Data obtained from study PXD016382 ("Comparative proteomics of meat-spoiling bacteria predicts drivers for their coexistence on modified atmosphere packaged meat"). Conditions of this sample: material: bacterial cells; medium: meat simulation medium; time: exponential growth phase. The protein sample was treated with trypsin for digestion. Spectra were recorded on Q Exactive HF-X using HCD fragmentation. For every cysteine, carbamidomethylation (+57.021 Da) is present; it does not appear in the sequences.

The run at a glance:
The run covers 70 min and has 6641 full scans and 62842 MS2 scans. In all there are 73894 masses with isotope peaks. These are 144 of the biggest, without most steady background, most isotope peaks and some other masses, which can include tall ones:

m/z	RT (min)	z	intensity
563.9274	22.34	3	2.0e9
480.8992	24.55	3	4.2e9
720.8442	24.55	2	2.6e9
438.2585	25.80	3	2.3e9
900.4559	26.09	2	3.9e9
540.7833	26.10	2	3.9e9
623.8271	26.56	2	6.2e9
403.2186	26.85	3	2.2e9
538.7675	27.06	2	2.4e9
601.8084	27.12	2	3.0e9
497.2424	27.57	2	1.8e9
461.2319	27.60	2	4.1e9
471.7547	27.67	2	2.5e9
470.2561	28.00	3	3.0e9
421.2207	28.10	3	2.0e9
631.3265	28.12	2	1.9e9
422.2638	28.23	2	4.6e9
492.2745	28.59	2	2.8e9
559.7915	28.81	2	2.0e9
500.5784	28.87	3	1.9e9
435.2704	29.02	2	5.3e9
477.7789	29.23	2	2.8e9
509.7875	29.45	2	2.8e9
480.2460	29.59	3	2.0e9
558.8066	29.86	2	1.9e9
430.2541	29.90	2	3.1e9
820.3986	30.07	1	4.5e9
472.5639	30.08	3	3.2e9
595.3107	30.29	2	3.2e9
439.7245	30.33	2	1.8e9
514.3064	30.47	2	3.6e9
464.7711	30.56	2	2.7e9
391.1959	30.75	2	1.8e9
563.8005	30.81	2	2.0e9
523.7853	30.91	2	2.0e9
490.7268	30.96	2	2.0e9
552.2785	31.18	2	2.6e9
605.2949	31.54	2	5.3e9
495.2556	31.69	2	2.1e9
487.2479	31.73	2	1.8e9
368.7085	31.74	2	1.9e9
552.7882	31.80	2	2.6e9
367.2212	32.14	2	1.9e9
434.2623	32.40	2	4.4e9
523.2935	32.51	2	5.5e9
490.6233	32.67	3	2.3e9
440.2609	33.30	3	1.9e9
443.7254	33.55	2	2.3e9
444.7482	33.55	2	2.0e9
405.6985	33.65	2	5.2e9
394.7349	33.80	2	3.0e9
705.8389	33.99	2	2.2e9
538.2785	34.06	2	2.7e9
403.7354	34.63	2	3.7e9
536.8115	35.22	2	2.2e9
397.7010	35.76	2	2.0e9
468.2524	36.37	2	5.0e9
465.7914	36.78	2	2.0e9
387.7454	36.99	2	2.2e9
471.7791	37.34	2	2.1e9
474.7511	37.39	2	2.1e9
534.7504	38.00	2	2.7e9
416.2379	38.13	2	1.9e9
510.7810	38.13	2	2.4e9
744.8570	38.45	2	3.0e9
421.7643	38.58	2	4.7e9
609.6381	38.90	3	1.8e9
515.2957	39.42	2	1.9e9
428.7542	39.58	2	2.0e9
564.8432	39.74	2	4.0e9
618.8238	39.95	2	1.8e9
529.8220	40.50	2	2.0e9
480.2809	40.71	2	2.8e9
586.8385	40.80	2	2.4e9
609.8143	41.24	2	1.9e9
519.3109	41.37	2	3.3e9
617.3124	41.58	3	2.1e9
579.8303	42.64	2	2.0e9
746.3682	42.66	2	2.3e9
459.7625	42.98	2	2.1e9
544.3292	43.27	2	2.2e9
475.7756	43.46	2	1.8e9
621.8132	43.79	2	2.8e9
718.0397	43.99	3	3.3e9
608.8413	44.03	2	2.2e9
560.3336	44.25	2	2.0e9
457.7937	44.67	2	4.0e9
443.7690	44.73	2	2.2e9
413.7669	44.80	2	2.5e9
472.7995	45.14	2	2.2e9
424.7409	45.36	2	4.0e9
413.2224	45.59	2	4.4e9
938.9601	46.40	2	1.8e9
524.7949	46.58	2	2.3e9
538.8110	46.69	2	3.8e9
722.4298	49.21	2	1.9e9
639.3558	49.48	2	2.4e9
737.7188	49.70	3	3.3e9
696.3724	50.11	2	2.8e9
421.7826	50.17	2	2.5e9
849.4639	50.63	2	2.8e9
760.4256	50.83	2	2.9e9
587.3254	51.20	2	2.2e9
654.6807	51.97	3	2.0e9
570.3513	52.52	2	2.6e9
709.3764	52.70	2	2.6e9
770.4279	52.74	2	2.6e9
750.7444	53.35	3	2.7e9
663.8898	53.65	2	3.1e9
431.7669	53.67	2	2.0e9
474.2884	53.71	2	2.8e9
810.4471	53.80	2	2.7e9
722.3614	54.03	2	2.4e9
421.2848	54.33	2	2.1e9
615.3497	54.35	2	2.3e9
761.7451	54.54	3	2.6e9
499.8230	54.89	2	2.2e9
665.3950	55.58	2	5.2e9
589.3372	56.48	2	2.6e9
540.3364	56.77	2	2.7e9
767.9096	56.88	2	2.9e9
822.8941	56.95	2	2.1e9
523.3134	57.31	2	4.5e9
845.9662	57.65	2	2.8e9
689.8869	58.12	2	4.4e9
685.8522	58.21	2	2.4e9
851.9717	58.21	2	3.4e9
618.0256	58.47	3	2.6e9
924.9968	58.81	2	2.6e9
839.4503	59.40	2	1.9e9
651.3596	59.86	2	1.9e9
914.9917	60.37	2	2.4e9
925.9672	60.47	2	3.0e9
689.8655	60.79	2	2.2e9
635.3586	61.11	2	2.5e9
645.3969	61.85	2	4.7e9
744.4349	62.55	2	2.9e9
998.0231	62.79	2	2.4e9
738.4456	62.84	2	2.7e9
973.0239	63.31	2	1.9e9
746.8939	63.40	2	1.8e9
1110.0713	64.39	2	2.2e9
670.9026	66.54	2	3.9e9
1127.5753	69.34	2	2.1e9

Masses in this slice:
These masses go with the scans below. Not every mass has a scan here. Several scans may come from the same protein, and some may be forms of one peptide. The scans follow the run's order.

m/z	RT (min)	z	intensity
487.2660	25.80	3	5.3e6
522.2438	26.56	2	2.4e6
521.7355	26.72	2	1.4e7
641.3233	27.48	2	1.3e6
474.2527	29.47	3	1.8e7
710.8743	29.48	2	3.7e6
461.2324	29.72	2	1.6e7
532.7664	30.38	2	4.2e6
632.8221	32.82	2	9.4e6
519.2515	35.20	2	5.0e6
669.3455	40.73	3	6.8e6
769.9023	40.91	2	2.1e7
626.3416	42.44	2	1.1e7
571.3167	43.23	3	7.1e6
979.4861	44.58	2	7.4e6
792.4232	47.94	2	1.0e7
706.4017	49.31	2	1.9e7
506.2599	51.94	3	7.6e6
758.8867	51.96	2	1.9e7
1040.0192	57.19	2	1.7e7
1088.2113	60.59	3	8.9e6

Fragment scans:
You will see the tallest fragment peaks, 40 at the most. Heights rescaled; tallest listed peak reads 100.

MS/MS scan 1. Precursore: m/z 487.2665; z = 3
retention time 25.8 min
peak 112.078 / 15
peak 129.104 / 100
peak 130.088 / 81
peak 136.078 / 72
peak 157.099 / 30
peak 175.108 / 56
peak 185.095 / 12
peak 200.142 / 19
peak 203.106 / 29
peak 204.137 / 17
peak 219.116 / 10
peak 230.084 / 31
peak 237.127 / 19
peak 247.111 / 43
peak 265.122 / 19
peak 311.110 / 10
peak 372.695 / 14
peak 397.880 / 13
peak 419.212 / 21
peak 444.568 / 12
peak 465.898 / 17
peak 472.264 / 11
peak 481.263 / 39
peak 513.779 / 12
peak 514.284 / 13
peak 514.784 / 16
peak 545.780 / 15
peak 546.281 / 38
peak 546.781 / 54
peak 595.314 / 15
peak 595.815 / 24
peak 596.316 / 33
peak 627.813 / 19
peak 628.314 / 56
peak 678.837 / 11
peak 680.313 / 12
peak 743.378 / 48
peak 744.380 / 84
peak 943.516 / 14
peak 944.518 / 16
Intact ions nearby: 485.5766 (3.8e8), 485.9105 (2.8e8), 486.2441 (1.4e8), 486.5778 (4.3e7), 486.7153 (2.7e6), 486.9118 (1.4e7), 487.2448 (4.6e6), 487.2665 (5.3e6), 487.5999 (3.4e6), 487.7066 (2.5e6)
Peak assignments: 204.137: y2; 130.088: y1-NH3
Rank 1: TGTGSLAASPNNIAGK isolated at M+1
P(correct): 45%
Runners-up: ELKEAGKEEIEGK (5%)

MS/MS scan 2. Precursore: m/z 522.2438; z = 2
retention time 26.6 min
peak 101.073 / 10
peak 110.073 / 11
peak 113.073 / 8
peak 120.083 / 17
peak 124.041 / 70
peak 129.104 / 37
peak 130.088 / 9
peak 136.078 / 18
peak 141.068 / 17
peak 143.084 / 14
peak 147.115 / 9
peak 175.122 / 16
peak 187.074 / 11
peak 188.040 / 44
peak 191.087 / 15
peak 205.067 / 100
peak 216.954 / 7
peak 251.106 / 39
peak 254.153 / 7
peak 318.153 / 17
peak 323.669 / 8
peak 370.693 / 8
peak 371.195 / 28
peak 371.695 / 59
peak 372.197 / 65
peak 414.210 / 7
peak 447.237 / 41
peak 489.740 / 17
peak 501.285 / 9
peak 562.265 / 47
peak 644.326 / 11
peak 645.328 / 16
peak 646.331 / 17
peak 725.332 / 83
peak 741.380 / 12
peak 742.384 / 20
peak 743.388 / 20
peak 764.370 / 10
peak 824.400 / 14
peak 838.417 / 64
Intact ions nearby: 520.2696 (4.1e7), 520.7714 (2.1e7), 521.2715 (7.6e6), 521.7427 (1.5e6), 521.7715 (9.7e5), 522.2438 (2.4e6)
Peak assignments: 175.122: y1; 447.237: y4; 562.265: y5; 725.332: y6; 838.417: y7; 205.067: b2; 318.153: b3; 141.068: b2-CH4SO; 254.153: b3-CH4SO; 489.740: p-CH4SO++; 101.073: Imm-Q; 136.078: Imm-Y
Rank 1: GM[Oxidation]IYDSQGR isolated at M+1
P(correct): 99%

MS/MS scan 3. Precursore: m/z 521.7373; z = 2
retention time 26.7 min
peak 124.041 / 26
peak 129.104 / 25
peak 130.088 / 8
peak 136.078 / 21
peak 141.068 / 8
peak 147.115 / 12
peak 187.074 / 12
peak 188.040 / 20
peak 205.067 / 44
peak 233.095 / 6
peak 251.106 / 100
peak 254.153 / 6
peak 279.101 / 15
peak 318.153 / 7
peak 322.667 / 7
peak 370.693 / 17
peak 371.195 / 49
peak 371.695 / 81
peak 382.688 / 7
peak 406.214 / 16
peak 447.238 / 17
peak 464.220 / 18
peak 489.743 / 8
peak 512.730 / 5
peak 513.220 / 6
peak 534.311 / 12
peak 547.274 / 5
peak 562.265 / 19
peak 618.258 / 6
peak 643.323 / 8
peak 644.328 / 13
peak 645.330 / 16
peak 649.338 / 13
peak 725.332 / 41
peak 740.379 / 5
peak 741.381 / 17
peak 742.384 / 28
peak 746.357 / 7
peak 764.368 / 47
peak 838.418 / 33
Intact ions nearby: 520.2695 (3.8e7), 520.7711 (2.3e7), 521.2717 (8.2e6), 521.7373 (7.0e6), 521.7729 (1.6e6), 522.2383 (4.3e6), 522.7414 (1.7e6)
Peak assignments: 447.238: y4; 562.265: y5; 725.332: y6; 838.418: y7; 205.067: b2; 318.153: b3; 141.068: b2-CH4SO; 254.153: b3-CH4SO; 489.743: p-CH4SO++; 136.078: Imm-Y
Rank 1: GM[Oxidation]IYDSQGR
P(correct): 90%

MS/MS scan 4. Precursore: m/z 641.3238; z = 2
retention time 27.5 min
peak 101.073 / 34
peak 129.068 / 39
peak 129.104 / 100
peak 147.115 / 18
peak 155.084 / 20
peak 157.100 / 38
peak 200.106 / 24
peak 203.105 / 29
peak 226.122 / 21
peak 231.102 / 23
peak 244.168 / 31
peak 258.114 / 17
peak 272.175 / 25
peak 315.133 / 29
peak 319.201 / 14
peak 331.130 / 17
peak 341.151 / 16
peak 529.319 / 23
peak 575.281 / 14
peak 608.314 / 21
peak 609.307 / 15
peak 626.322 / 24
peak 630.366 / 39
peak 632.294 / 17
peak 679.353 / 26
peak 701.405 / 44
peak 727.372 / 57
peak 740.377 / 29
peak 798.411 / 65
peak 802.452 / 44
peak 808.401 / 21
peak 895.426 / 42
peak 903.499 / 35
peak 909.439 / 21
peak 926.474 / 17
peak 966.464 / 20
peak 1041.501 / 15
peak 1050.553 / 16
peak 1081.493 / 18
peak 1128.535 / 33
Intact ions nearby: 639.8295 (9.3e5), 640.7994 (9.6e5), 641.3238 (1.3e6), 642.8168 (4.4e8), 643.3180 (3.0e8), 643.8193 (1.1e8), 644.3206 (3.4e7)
Peak assignments: 272.175: y2; 529.319: y5; 630.366: y6; 701.405: y7; 802.452: y8; 903.499: y9; 231.102: b2; 203.105: a2
Rank 1: TEM[Oxidation]TTATGTVPR isolated at M+1
P(correct): 99%

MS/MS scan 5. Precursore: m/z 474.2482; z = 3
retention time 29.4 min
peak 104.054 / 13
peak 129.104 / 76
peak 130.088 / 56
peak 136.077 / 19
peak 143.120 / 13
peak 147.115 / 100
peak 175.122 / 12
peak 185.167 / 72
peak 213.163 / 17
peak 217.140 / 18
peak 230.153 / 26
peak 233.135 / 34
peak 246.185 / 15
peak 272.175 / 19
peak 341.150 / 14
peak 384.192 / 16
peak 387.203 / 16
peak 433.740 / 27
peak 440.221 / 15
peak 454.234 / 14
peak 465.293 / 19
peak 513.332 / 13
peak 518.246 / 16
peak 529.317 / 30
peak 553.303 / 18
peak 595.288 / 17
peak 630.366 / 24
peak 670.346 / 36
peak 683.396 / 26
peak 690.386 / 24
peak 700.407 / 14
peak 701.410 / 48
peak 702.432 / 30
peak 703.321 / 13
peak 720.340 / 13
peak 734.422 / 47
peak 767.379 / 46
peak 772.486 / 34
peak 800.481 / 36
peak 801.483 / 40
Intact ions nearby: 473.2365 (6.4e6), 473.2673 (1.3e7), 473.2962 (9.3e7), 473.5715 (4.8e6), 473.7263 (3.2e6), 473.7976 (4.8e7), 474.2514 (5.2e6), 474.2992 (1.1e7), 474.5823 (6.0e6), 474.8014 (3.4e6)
Peak assignments: 175.122: y1; 272.175: y2; 529.317: y5; 630.366: y6; 701.410: y7; 387.203: b3; 518.246: b4; 720.340: b6; 683.396: y7-H2O; 703.321: b6-NH3; 104.054: Imm-M
Rank 1: RTEMTTATGTVPR
P(correct): 90%

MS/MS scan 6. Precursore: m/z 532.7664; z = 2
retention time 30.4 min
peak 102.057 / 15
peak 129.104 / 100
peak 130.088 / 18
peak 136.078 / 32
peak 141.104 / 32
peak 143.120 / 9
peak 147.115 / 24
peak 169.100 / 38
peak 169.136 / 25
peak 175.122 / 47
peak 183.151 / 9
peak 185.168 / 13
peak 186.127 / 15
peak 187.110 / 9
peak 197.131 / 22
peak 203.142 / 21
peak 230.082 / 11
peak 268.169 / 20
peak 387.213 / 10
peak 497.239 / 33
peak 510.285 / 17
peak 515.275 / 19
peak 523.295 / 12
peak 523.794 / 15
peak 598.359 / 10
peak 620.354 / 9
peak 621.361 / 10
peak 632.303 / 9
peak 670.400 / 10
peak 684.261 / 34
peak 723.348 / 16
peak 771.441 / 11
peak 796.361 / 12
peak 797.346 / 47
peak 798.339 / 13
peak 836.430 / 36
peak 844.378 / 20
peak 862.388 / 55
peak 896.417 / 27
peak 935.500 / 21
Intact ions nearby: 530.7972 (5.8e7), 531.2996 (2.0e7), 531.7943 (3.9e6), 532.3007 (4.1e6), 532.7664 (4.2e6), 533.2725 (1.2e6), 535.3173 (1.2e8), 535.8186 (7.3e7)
Peak assignments: -
Rank 1: unidentified

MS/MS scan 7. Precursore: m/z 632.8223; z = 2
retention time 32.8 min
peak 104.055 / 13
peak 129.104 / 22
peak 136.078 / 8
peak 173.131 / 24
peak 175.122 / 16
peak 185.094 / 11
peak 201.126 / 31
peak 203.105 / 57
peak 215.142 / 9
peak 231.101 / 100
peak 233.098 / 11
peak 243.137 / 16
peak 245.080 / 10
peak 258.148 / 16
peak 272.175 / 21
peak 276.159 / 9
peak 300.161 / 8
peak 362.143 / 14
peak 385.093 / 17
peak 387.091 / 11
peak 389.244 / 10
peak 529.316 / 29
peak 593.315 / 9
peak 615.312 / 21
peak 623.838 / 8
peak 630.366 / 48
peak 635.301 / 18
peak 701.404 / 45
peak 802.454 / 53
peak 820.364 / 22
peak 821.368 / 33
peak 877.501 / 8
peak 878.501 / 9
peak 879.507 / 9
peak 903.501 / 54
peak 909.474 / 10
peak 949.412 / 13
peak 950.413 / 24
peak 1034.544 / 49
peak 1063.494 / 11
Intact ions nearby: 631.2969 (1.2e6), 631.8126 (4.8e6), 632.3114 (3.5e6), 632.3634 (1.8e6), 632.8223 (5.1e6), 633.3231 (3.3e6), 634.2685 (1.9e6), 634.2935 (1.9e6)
Against scan 5, the neutral mass is about 156.09 Da lighter. Shared peaks include that scan's y1, y2, y5, y6 and y7. Shifted by that mass: scan 5's b4 to 362.143 (b3 here).
Peak assignments: 175.122: y1; 272.175: y2; 529.316: y5; 630.366: y6; 701.404: y7; 802.454: y8; 903.501: y9; 1034.544: y10; 231.101: b2; 362.143: b3; 203.105: a2; 173.131: int TV-CO; 201.126: int TV; 233.098: int MT; 258.148: int GTV; 104.055: Imm-M
Rank 1: TEMTTATGTVPR
P(correct): 99%

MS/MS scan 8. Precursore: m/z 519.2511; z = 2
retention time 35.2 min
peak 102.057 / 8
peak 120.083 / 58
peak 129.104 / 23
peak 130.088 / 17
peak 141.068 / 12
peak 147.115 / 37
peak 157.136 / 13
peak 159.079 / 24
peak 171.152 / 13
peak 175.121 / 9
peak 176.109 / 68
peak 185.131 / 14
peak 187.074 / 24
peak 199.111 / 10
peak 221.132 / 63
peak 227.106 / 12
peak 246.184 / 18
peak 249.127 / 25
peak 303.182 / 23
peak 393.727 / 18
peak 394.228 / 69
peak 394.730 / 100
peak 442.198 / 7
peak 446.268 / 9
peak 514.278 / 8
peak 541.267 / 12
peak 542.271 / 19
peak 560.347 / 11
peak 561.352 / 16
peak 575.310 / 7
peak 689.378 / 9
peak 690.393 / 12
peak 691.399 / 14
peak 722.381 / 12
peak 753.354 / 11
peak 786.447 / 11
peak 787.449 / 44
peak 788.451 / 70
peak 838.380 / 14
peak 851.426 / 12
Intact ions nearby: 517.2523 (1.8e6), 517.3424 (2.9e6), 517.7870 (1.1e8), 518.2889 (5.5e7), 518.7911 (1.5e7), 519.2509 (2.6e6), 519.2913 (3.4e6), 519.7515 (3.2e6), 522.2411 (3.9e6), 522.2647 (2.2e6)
Peak assignments: 147.115: y1; 246.184: y2; 446.268: y4; 575.310: y5; 722.381: y6; 851.426: y7; 187.074: b2; 129.104: y1-H2O; 130.088: y1-NH3; 159.079: a2; 102.057: Imm-E; 120.083: Imm-F
Rank 1: GEEFEAEVK
P(correct): 99%

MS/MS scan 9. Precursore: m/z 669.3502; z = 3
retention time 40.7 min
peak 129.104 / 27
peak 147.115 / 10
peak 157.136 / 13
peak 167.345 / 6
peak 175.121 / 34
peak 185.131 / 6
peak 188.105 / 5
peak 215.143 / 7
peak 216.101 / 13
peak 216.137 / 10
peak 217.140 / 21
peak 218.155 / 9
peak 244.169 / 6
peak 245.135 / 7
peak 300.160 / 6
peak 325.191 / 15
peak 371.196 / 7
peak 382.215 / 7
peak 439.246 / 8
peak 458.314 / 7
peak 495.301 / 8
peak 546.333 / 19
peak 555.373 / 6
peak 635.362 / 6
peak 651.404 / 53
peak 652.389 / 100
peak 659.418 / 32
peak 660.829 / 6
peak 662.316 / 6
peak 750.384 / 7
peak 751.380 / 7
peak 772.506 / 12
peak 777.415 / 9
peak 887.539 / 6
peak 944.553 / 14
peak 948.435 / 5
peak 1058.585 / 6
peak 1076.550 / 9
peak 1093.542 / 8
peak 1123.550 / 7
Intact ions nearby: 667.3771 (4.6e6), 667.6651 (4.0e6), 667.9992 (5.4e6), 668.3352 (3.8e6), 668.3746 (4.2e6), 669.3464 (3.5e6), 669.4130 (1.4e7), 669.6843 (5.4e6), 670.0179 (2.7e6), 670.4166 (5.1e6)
Peak assignments: 147.115: y1; 218.155: y2; 546.333: y5; 659.418: y6; 772.506: y7; 887.539: y8; 944.553: y9; 216.137: b2; 948.435: b9; 129.104: y1-H2O
Rank 1: SKSETETNANGDIINTIAK
P(correct): 90%

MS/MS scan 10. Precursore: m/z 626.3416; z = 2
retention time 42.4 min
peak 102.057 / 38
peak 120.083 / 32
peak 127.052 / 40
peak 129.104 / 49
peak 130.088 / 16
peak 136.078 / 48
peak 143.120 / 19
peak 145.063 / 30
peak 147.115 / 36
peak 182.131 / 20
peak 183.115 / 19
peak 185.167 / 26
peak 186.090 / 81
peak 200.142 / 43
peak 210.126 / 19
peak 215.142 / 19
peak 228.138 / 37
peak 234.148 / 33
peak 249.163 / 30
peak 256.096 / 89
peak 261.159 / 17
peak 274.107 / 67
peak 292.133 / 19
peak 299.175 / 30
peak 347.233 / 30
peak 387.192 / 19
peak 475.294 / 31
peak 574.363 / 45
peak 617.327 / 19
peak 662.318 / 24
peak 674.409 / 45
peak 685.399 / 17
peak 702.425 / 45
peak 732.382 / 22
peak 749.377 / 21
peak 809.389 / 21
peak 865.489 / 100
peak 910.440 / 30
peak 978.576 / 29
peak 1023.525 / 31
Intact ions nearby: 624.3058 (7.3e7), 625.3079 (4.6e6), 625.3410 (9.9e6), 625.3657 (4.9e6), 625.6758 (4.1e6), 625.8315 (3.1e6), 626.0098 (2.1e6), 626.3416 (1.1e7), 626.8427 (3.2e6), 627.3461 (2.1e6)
Peak assignments: 147.115: y1; 234.148: y2; 347.233: y3; 475.294: y4; 574.363: y5; 702.425: y6; 865.489: y7; 978.576: y8; 145.063: b2; 274.107: b3; 387.192: b4; 129.104: y1-H2O; 130.088: y1-NH3; 685.399: y6-NH3; 127.052: b2-H2O; 256.096: b3-H2O; 200.142: int QV-CO; 228.138: int QV; 292.133: int YQ; 102.057: Imm-E; 136.078: Imm-Y
Rank 1: GSELYQVQLSK
P(correct): 99%

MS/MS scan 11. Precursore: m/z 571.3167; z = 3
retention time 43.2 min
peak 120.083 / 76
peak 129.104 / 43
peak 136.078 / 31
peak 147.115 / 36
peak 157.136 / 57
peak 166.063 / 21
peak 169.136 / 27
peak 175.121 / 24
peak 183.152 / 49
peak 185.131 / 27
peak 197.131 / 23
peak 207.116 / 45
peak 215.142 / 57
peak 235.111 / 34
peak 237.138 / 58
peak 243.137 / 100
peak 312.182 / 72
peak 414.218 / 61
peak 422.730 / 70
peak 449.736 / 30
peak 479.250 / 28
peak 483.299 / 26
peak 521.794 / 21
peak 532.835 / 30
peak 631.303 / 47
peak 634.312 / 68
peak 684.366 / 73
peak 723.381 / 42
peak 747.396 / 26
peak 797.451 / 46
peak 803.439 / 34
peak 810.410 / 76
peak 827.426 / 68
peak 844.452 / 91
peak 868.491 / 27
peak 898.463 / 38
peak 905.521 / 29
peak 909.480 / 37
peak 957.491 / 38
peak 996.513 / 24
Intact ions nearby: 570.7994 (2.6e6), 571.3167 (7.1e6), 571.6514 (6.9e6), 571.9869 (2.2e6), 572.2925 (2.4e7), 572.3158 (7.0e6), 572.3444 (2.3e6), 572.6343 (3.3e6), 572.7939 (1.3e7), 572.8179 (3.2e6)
Peak assignments: 147.115: y1; 634.312: y5; 747.396: y6; 844.452: y7; 422.730: y7++; 684.366: b6; 797.451: b7; 868.491: b8; 129.104: y1-H2O; 827.426: y7-NH3; 414.218: y7-NH3++; 898.463: y8-NH3; 449.736: y8-NH3++
Rank 1: KITPEDLAPITEQEK
P(correct): 90%

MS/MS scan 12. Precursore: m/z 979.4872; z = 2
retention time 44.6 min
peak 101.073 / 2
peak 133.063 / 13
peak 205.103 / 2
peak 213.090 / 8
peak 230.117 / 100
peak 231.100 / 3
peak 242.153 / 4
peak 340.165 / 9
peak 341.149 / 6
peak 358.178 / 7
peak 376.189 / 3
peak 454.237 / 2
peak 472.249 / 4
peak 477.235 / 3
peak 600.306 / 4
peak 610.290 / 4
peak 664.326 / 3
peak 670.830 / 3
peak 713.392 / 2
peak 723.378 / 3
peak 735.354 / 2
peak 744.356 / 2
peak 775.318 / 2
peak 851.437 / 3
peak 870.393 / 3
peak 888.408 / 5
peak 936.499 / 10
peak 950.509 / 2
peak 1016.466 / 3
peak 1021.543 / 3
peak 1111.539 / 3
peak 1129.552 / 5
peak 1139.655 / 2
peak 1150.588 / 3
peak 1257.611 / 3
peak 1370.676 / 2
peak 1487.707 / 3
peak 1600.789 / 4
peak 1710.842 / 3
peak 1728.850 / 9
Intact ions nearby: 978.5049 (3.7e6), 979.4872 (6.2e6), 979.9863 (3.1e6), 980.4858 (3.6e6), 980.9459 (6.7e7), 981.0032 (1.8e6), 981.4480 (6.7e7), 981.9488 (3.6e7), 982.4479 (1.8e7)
Peak assignments: 133.063: y1; 230.117: y2; 358.178: y3; 600.306: y5; 231.100: b2; 775.318: b7; 888.408: b8; 1016.466: b10; 1129.552: b11; 1257.611: b12; 1487.707: b14; 744.356: b14++; 1600.789: b15; 1728.850: b16; 340.165: y3-H2O; 341.149: y3-NH3; 454.237: y4-NH3; 213.090: b2-H2O; 870.393: b8-H2O; 1111.539: b11-H2O; 670.830: b13-H2O++; 735.354: b14-H2O++; 1710.842: b16-H2O; 242.153: int LQ; 472.249: int LQTE; 101.073: Imm-Q
Rank 1: ETDEDGKLGALQTELQPN
P(correct): 99%

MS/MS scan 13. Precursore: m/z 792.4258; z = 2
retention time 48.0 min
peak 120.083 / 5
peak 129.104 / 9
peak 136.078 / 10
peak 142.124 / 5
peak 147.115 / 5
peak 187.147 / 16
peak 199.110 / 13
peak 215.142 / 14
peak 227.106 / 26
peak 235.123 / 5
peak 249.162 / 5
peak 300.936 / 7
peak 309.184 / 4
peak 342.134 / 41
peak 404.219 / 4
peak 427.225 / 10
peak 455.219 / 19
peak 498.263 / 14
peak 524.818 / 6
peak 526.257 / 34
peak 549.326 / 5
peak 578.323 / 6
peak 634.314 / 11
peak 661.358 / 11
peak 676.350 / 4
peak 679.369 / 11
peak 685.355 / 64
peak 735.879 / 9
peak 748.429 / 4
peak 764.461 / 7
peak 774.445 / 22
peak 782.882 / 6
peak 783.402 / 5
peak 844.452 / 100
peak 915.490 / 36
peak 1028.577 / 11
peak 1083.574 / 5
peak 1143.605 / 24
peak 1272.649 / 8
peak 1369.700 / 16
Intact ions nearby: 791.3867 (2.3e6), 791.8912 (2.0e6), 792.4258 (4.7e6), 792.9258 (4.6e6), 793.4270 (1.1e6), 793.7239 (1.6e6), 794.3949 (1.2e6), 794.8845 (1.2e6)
Compared with scan 11, the neutral mass is about 128.09 Da lighter. The peaks in common include that scan's y1, y5 and y7.
Peak assignments: 147.115: y1; 404.219: y3; 634.314: y5; 844.452: y7; 915.490: y8; 1028.577: y9; 1143.605: y10; 1272.649: y11; 1369.700: y12; 685.355: y12++; 735.879: y13++; 215.142: b2; 129.104: y1-H2O; 676.350: y12-H2O++; 187.147: a2; 199.110: int TP; 227.106: int PE; 342.134: int PED; 455.219: int PEDL; 526.257: int PEDLA
Rank 1: ITPEDLAPITEQEK
P(correct): 99%

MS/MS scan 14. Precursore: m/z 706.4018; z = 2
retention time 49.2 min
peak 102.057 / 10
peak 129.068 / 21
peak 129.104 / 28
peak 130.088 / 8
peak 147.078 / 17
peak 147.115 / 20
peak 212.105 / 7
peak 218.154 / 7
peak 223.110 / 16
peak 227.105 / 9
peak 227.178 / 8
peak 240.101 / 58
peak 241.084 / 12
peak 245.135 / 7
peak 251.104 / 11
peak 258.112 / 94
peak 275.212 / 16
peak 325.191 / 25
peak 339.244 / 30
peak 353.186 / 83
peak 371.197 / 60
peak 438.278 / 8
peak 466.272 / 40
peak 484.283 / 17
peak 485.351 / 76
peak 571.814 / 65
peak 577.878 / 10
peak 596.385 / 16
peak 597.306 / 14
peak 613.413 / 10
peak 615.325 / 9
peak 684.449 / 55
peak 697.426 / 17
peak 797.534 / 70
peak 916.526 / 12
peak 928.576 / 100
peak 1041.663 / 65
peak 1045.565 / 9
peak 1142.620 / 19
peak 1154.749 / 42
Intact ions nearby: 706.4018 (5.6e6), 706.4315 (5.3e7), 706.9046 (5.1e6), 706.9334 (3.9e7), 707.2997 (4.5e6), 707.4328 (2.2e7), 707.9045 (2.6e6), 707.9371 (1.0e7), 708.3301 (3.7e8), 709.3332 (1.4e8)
Peak assignments: 147.115: y1; 218.154: y2; 916.526: y9; 1045.565: y10; 1142.620: y11; 571.814: y11++; 130.088: y1-NH3; 129.104: a2; 102.057: Imm-E
Rank 1: VGLPEDQASALLAK
P(correct): 90%

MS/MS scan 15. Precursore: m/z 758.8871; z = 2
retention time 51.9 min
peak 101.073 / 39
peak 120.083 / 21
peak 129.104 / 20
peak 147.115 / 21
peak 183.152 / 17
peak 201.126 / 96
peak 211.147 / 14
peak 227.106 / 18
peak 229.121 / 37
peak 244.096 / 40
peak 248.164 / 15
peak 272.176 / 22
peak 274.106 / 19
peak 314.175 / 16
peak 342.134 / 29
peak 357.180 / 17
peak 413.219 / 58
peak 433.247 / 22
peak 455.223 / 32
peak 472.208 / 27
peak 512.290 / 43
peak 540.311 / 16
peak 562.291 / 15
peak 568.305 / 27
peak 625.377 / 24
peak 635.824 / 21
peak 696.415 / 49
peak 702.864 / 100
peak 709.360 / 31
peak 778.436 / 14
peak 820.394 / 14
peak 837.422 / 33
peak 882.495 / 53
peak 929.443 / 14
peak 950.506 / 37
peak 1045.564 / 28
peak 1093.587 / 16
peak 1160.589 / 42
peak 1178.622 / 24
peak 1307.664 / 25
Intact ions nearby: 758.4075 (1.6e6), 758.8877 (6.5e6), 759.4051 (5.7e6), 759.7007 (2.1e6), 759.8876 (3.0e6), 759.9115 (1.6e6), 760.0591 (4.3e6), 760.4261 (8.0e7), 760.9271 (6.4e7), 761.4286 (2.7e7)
Peak assignments: 147.115: y1; 413.219: y3; 512.290: y4; 625.377: y5; 696.415: y6; 882.495: y7; 1045.564: y8; 1160.589: y9; 229.121: b2; 357.180: b3; 472.208: b4; 129.104: y1-H2O; 635.824: y10-H2O++; 201.126: a2; 244.096: int QD; 101.073: Imm-Q
Rank 1: DLQDYWAIVHEK
P(correct): 99%
Probably mixed in: IPEDLLQFEGQTK, charge 2, m/z 759.41; its peaks: 211.147: b2; 248.164: y2; 433.247: y4; 455.223: b4; 562.291: y5; 568.305: b5; 709.360: y6; 837.422: y7; 950.506: y8; 1178.622: y10; 1307.664: y11

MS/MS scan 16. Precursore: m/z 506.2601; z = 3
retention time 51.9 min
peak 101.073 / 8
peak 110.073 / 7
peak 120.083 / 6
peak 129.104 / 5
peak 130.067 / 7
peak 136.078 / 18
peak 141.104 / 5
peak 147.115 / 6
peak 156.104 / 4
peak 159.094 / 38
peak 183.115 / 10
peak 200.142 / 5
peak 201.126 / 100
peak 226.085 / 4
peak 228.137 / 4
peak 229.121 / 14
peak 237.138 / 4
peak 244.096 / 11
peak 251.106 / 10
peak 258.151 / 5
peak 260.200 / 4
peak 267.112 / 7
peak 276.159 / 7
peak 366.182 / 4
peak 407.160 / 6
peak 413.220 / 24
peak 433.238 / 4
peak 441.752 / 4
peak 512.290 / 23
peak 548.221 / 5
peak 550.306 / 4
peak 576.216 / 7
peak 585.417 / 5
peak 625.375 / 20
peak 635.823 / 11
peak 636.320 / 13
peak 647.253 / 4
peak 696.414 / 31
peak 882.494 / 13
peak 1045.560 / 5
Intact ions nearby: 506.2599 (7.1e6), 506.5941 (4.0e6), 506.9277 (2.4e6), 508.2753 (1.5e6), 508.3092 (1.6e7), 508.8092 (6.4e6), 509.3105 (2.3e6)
Same neutral mass as scan 15, at another charge and at about the same time. Recurring here: that scan's b2, y1, y3, y4, y5, y6, y7 and y8.
Peak assignments: 147.115: y1; 276.159: y2; 413.220: y3; 512.290: y4; 625.375: y5; 696.414: y6; 882.494: y7; 441.752: y7++; 1045.560: y8; 229.121: b2; 129.104: y1-H2O; 258.151: y2-H2O; 433.238: y7-NH3++; 635.823: y10-H2O++; 636.320: y10-NH3++; 201.126: a2; 237.138: int VH; 244.096: int QD; 267.112: int HE; 366.182: int VHE; 407.160: int QDY; 101.073: Imm-Q; 110.073: Imm-H; 136.078: Imm-Y; 159.094: Imm-W
Rank 1: DLQDYWAIVHEK
P(correct): 99%

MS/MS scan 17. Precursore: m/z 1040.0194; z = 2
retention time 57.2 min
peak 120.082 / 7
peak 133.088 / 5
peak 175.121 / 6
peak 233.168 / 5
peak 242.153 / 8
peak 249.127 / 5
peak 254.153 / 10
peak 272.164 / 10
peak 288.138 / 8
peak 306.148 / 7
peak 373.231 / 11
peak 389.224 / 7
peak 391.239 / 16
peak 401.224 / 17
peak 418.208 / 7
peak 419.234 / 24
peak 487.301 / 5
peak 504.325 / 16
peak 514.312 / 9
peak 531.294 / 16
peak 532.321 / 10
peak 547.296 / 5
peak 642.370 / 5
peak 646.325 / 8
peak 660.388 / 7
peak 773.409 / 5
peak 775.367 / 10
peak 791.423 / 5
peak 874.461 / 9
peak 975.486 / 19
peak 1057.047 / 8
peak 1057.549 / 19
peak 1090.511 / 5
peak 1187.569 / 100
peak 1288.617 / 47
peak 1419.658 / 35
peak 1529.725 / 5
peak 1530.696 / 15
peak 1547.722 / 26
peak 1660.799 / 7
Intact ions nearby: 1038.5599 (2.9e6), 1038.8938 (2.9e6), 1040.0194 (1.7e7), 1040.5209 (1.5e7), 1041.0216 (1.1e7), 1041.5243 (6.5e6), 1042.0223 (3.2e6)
Peak assignments: 175.121: y1; 418.208: y3; 531.294: y4; 646.325: y5; 775.367: y6; 975.486: y8; 1090.511: y9; 1187.569: y10; 1288.617: y11; 1419.658: y12; 1547.722: y13; 1660.799: y14; 272.164: b3; 419.234: b4; 532.321: b5; 791.423: b7; 1530.696: y13-NH3; 254.153: b3-H2O; 401.224: b4-H2O; 514.312: b5-H2O; 642.370: b6-H2O; 773.409: b7-H2O; 874.461: b8-H2O; 391.239: a4; 504.325: a5; 242.153: int IQ; 249.127: int TF; 288.138: int GTF-H2O; 306.148: int GTF; 389.224: int FIQ; 120.082: Imm-F
Rank 1: LGTFIQMTPDSIEDLNER
P(correct): 99%

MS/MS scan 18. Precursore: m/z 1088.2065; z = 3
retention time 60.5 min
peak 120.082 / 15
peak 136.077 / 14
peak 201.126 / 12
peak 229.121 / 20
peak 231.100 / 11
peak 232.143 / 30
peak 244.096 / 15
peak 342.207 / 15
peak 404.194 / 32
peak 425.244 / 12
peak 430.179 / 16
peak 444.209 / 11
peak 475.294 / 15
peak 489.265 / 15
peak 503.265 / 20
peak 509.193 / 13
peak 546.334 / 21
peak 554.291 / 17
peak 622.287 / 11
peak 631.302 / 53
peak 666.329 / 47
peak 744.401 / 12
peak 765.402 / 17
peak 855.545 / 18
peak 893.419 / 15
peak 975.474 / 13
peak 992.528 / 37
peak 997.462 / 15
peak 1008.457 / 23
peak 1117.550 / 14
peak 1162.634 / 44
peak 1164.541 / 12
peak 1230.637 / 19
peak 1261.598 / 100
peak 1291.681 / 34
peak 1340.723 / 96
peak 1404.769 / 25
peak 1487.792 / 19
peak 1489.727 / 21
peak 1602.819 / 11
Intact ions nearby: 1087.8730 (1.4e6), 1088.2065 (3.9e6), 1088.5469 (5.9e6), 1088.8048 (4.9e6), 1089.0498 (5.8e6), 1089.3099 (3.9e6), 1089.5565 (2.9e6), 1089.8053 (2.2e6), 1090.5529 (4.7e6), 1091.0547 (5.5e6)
Peak assignments: 489.265: y3; 893.419: y7; 1008.457: y8; 1164.541: y10; 1261.598: y11; 631.302: y11++; 1489.727: y13; 975.474: b9; 1117.550: b11; 1230.637: b12; 425.244: int VDLP; 430.179: int DWQ
Rank 1: SKDVSDTEIAAISEN[Deamidated]LVDLPGVDTSTDWQR
P(correct): 75%
Runners-up: SKDVSDTEIAAISENLVDLPGVDTSTDWQR isolated at M+1 (15%)

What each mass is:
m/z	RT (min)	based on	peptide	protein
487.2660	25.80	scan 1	TGTGSLAASPNNIAGK isolated at M+1 (only a guess)	Penicillin-binding protein 2 (A0AAW9K055), if the peptide is right
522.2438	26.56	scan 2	GM[Oxidation]IYDSQGR isolated at M+1	Penicillin-binding protein 2 (A0AAW9K055)
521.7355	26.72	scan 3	GM[Oxidation]IYDSQGR	Penicillin-binding protein 2 (A0AAW9K055)
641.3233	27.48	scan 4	TEM[Oxidation]TTATGTVPR isolated at M+1	Penicillin-binding protein 2 (A0AAW9K055)
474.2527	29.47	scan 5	RTEMTTATGTVPR	Penicillin-binding protein 2 (A0AAW9K055)
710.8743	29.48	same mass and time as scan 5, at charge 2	RTEMTTATGTVPR	Penicillin-binding protein 2 (A0AAW9K055)
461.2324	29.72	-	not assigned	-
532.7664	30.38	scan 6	not assigned	-
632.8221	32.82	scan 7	TEMTTATGTVPR	Penicillin-binding protein 2 (A0AAW9K055)
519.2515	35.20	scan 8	GEEFEAEVK	Penicillin-binding protein 2 (A0AAW9K055)
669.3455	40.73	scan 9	SKSETETNANGDIINTIAK	Penicillin-binding protein 2 (A0AAW9K055)
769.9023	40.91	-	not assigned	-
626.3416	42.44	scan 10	GSELYQVQLSK	Penicillin-binding protein 2 (A0AAW9K055)
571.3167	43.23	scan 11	KITPEDLAPITEQEK	Penicillin-binding protein 2 (A0AAW9K055)
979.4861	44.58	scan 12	ETDEDGKLGALQTELQPN	Penicillin-binding protein 2 (A0AAW9K055)
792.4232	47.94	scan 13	ITPEDLAPITEQEK	Penicillin-binding protein 2 (A0AAW9K055)
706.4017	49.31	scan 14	VGLPEDQASALLAK	Penicillin-binding protein 2 (A0AAW9K055)
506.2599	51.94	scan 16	DLQDYWAIVHEK	Penicillin-binding protein 2 (A0AAW9K055)
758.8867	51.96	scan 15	DLQDYWAIVHEK	Penicillin-binding protein 2 (A0AAW9K055)
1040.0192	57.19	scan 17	LGTFIQMTPDSIEDLNER	Penicillin-binding protein 2 (A0AAW9K055)
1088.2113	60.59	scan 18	SKDVSDTEIAAISEN[Deamidated]LVDLPGVDTSTDWQR (uncertain)	Penicillin-binding protein 2 (A0AAW9K055)

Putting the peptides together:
- Scans 2, 3, 4, 5, 7, 8, 9, 10, 11, 12, 13, 14, 15, 16, 17 and 18: 13 peptides of Penicillin-binding protein 2 (RAK27_06290, A0AAW9K055). These scans cover residues 45-75, 106-135, 150-174, 196-225, 245-258, 284-302 and 552-569 of its 684 residues. Scan 1 may belong here too.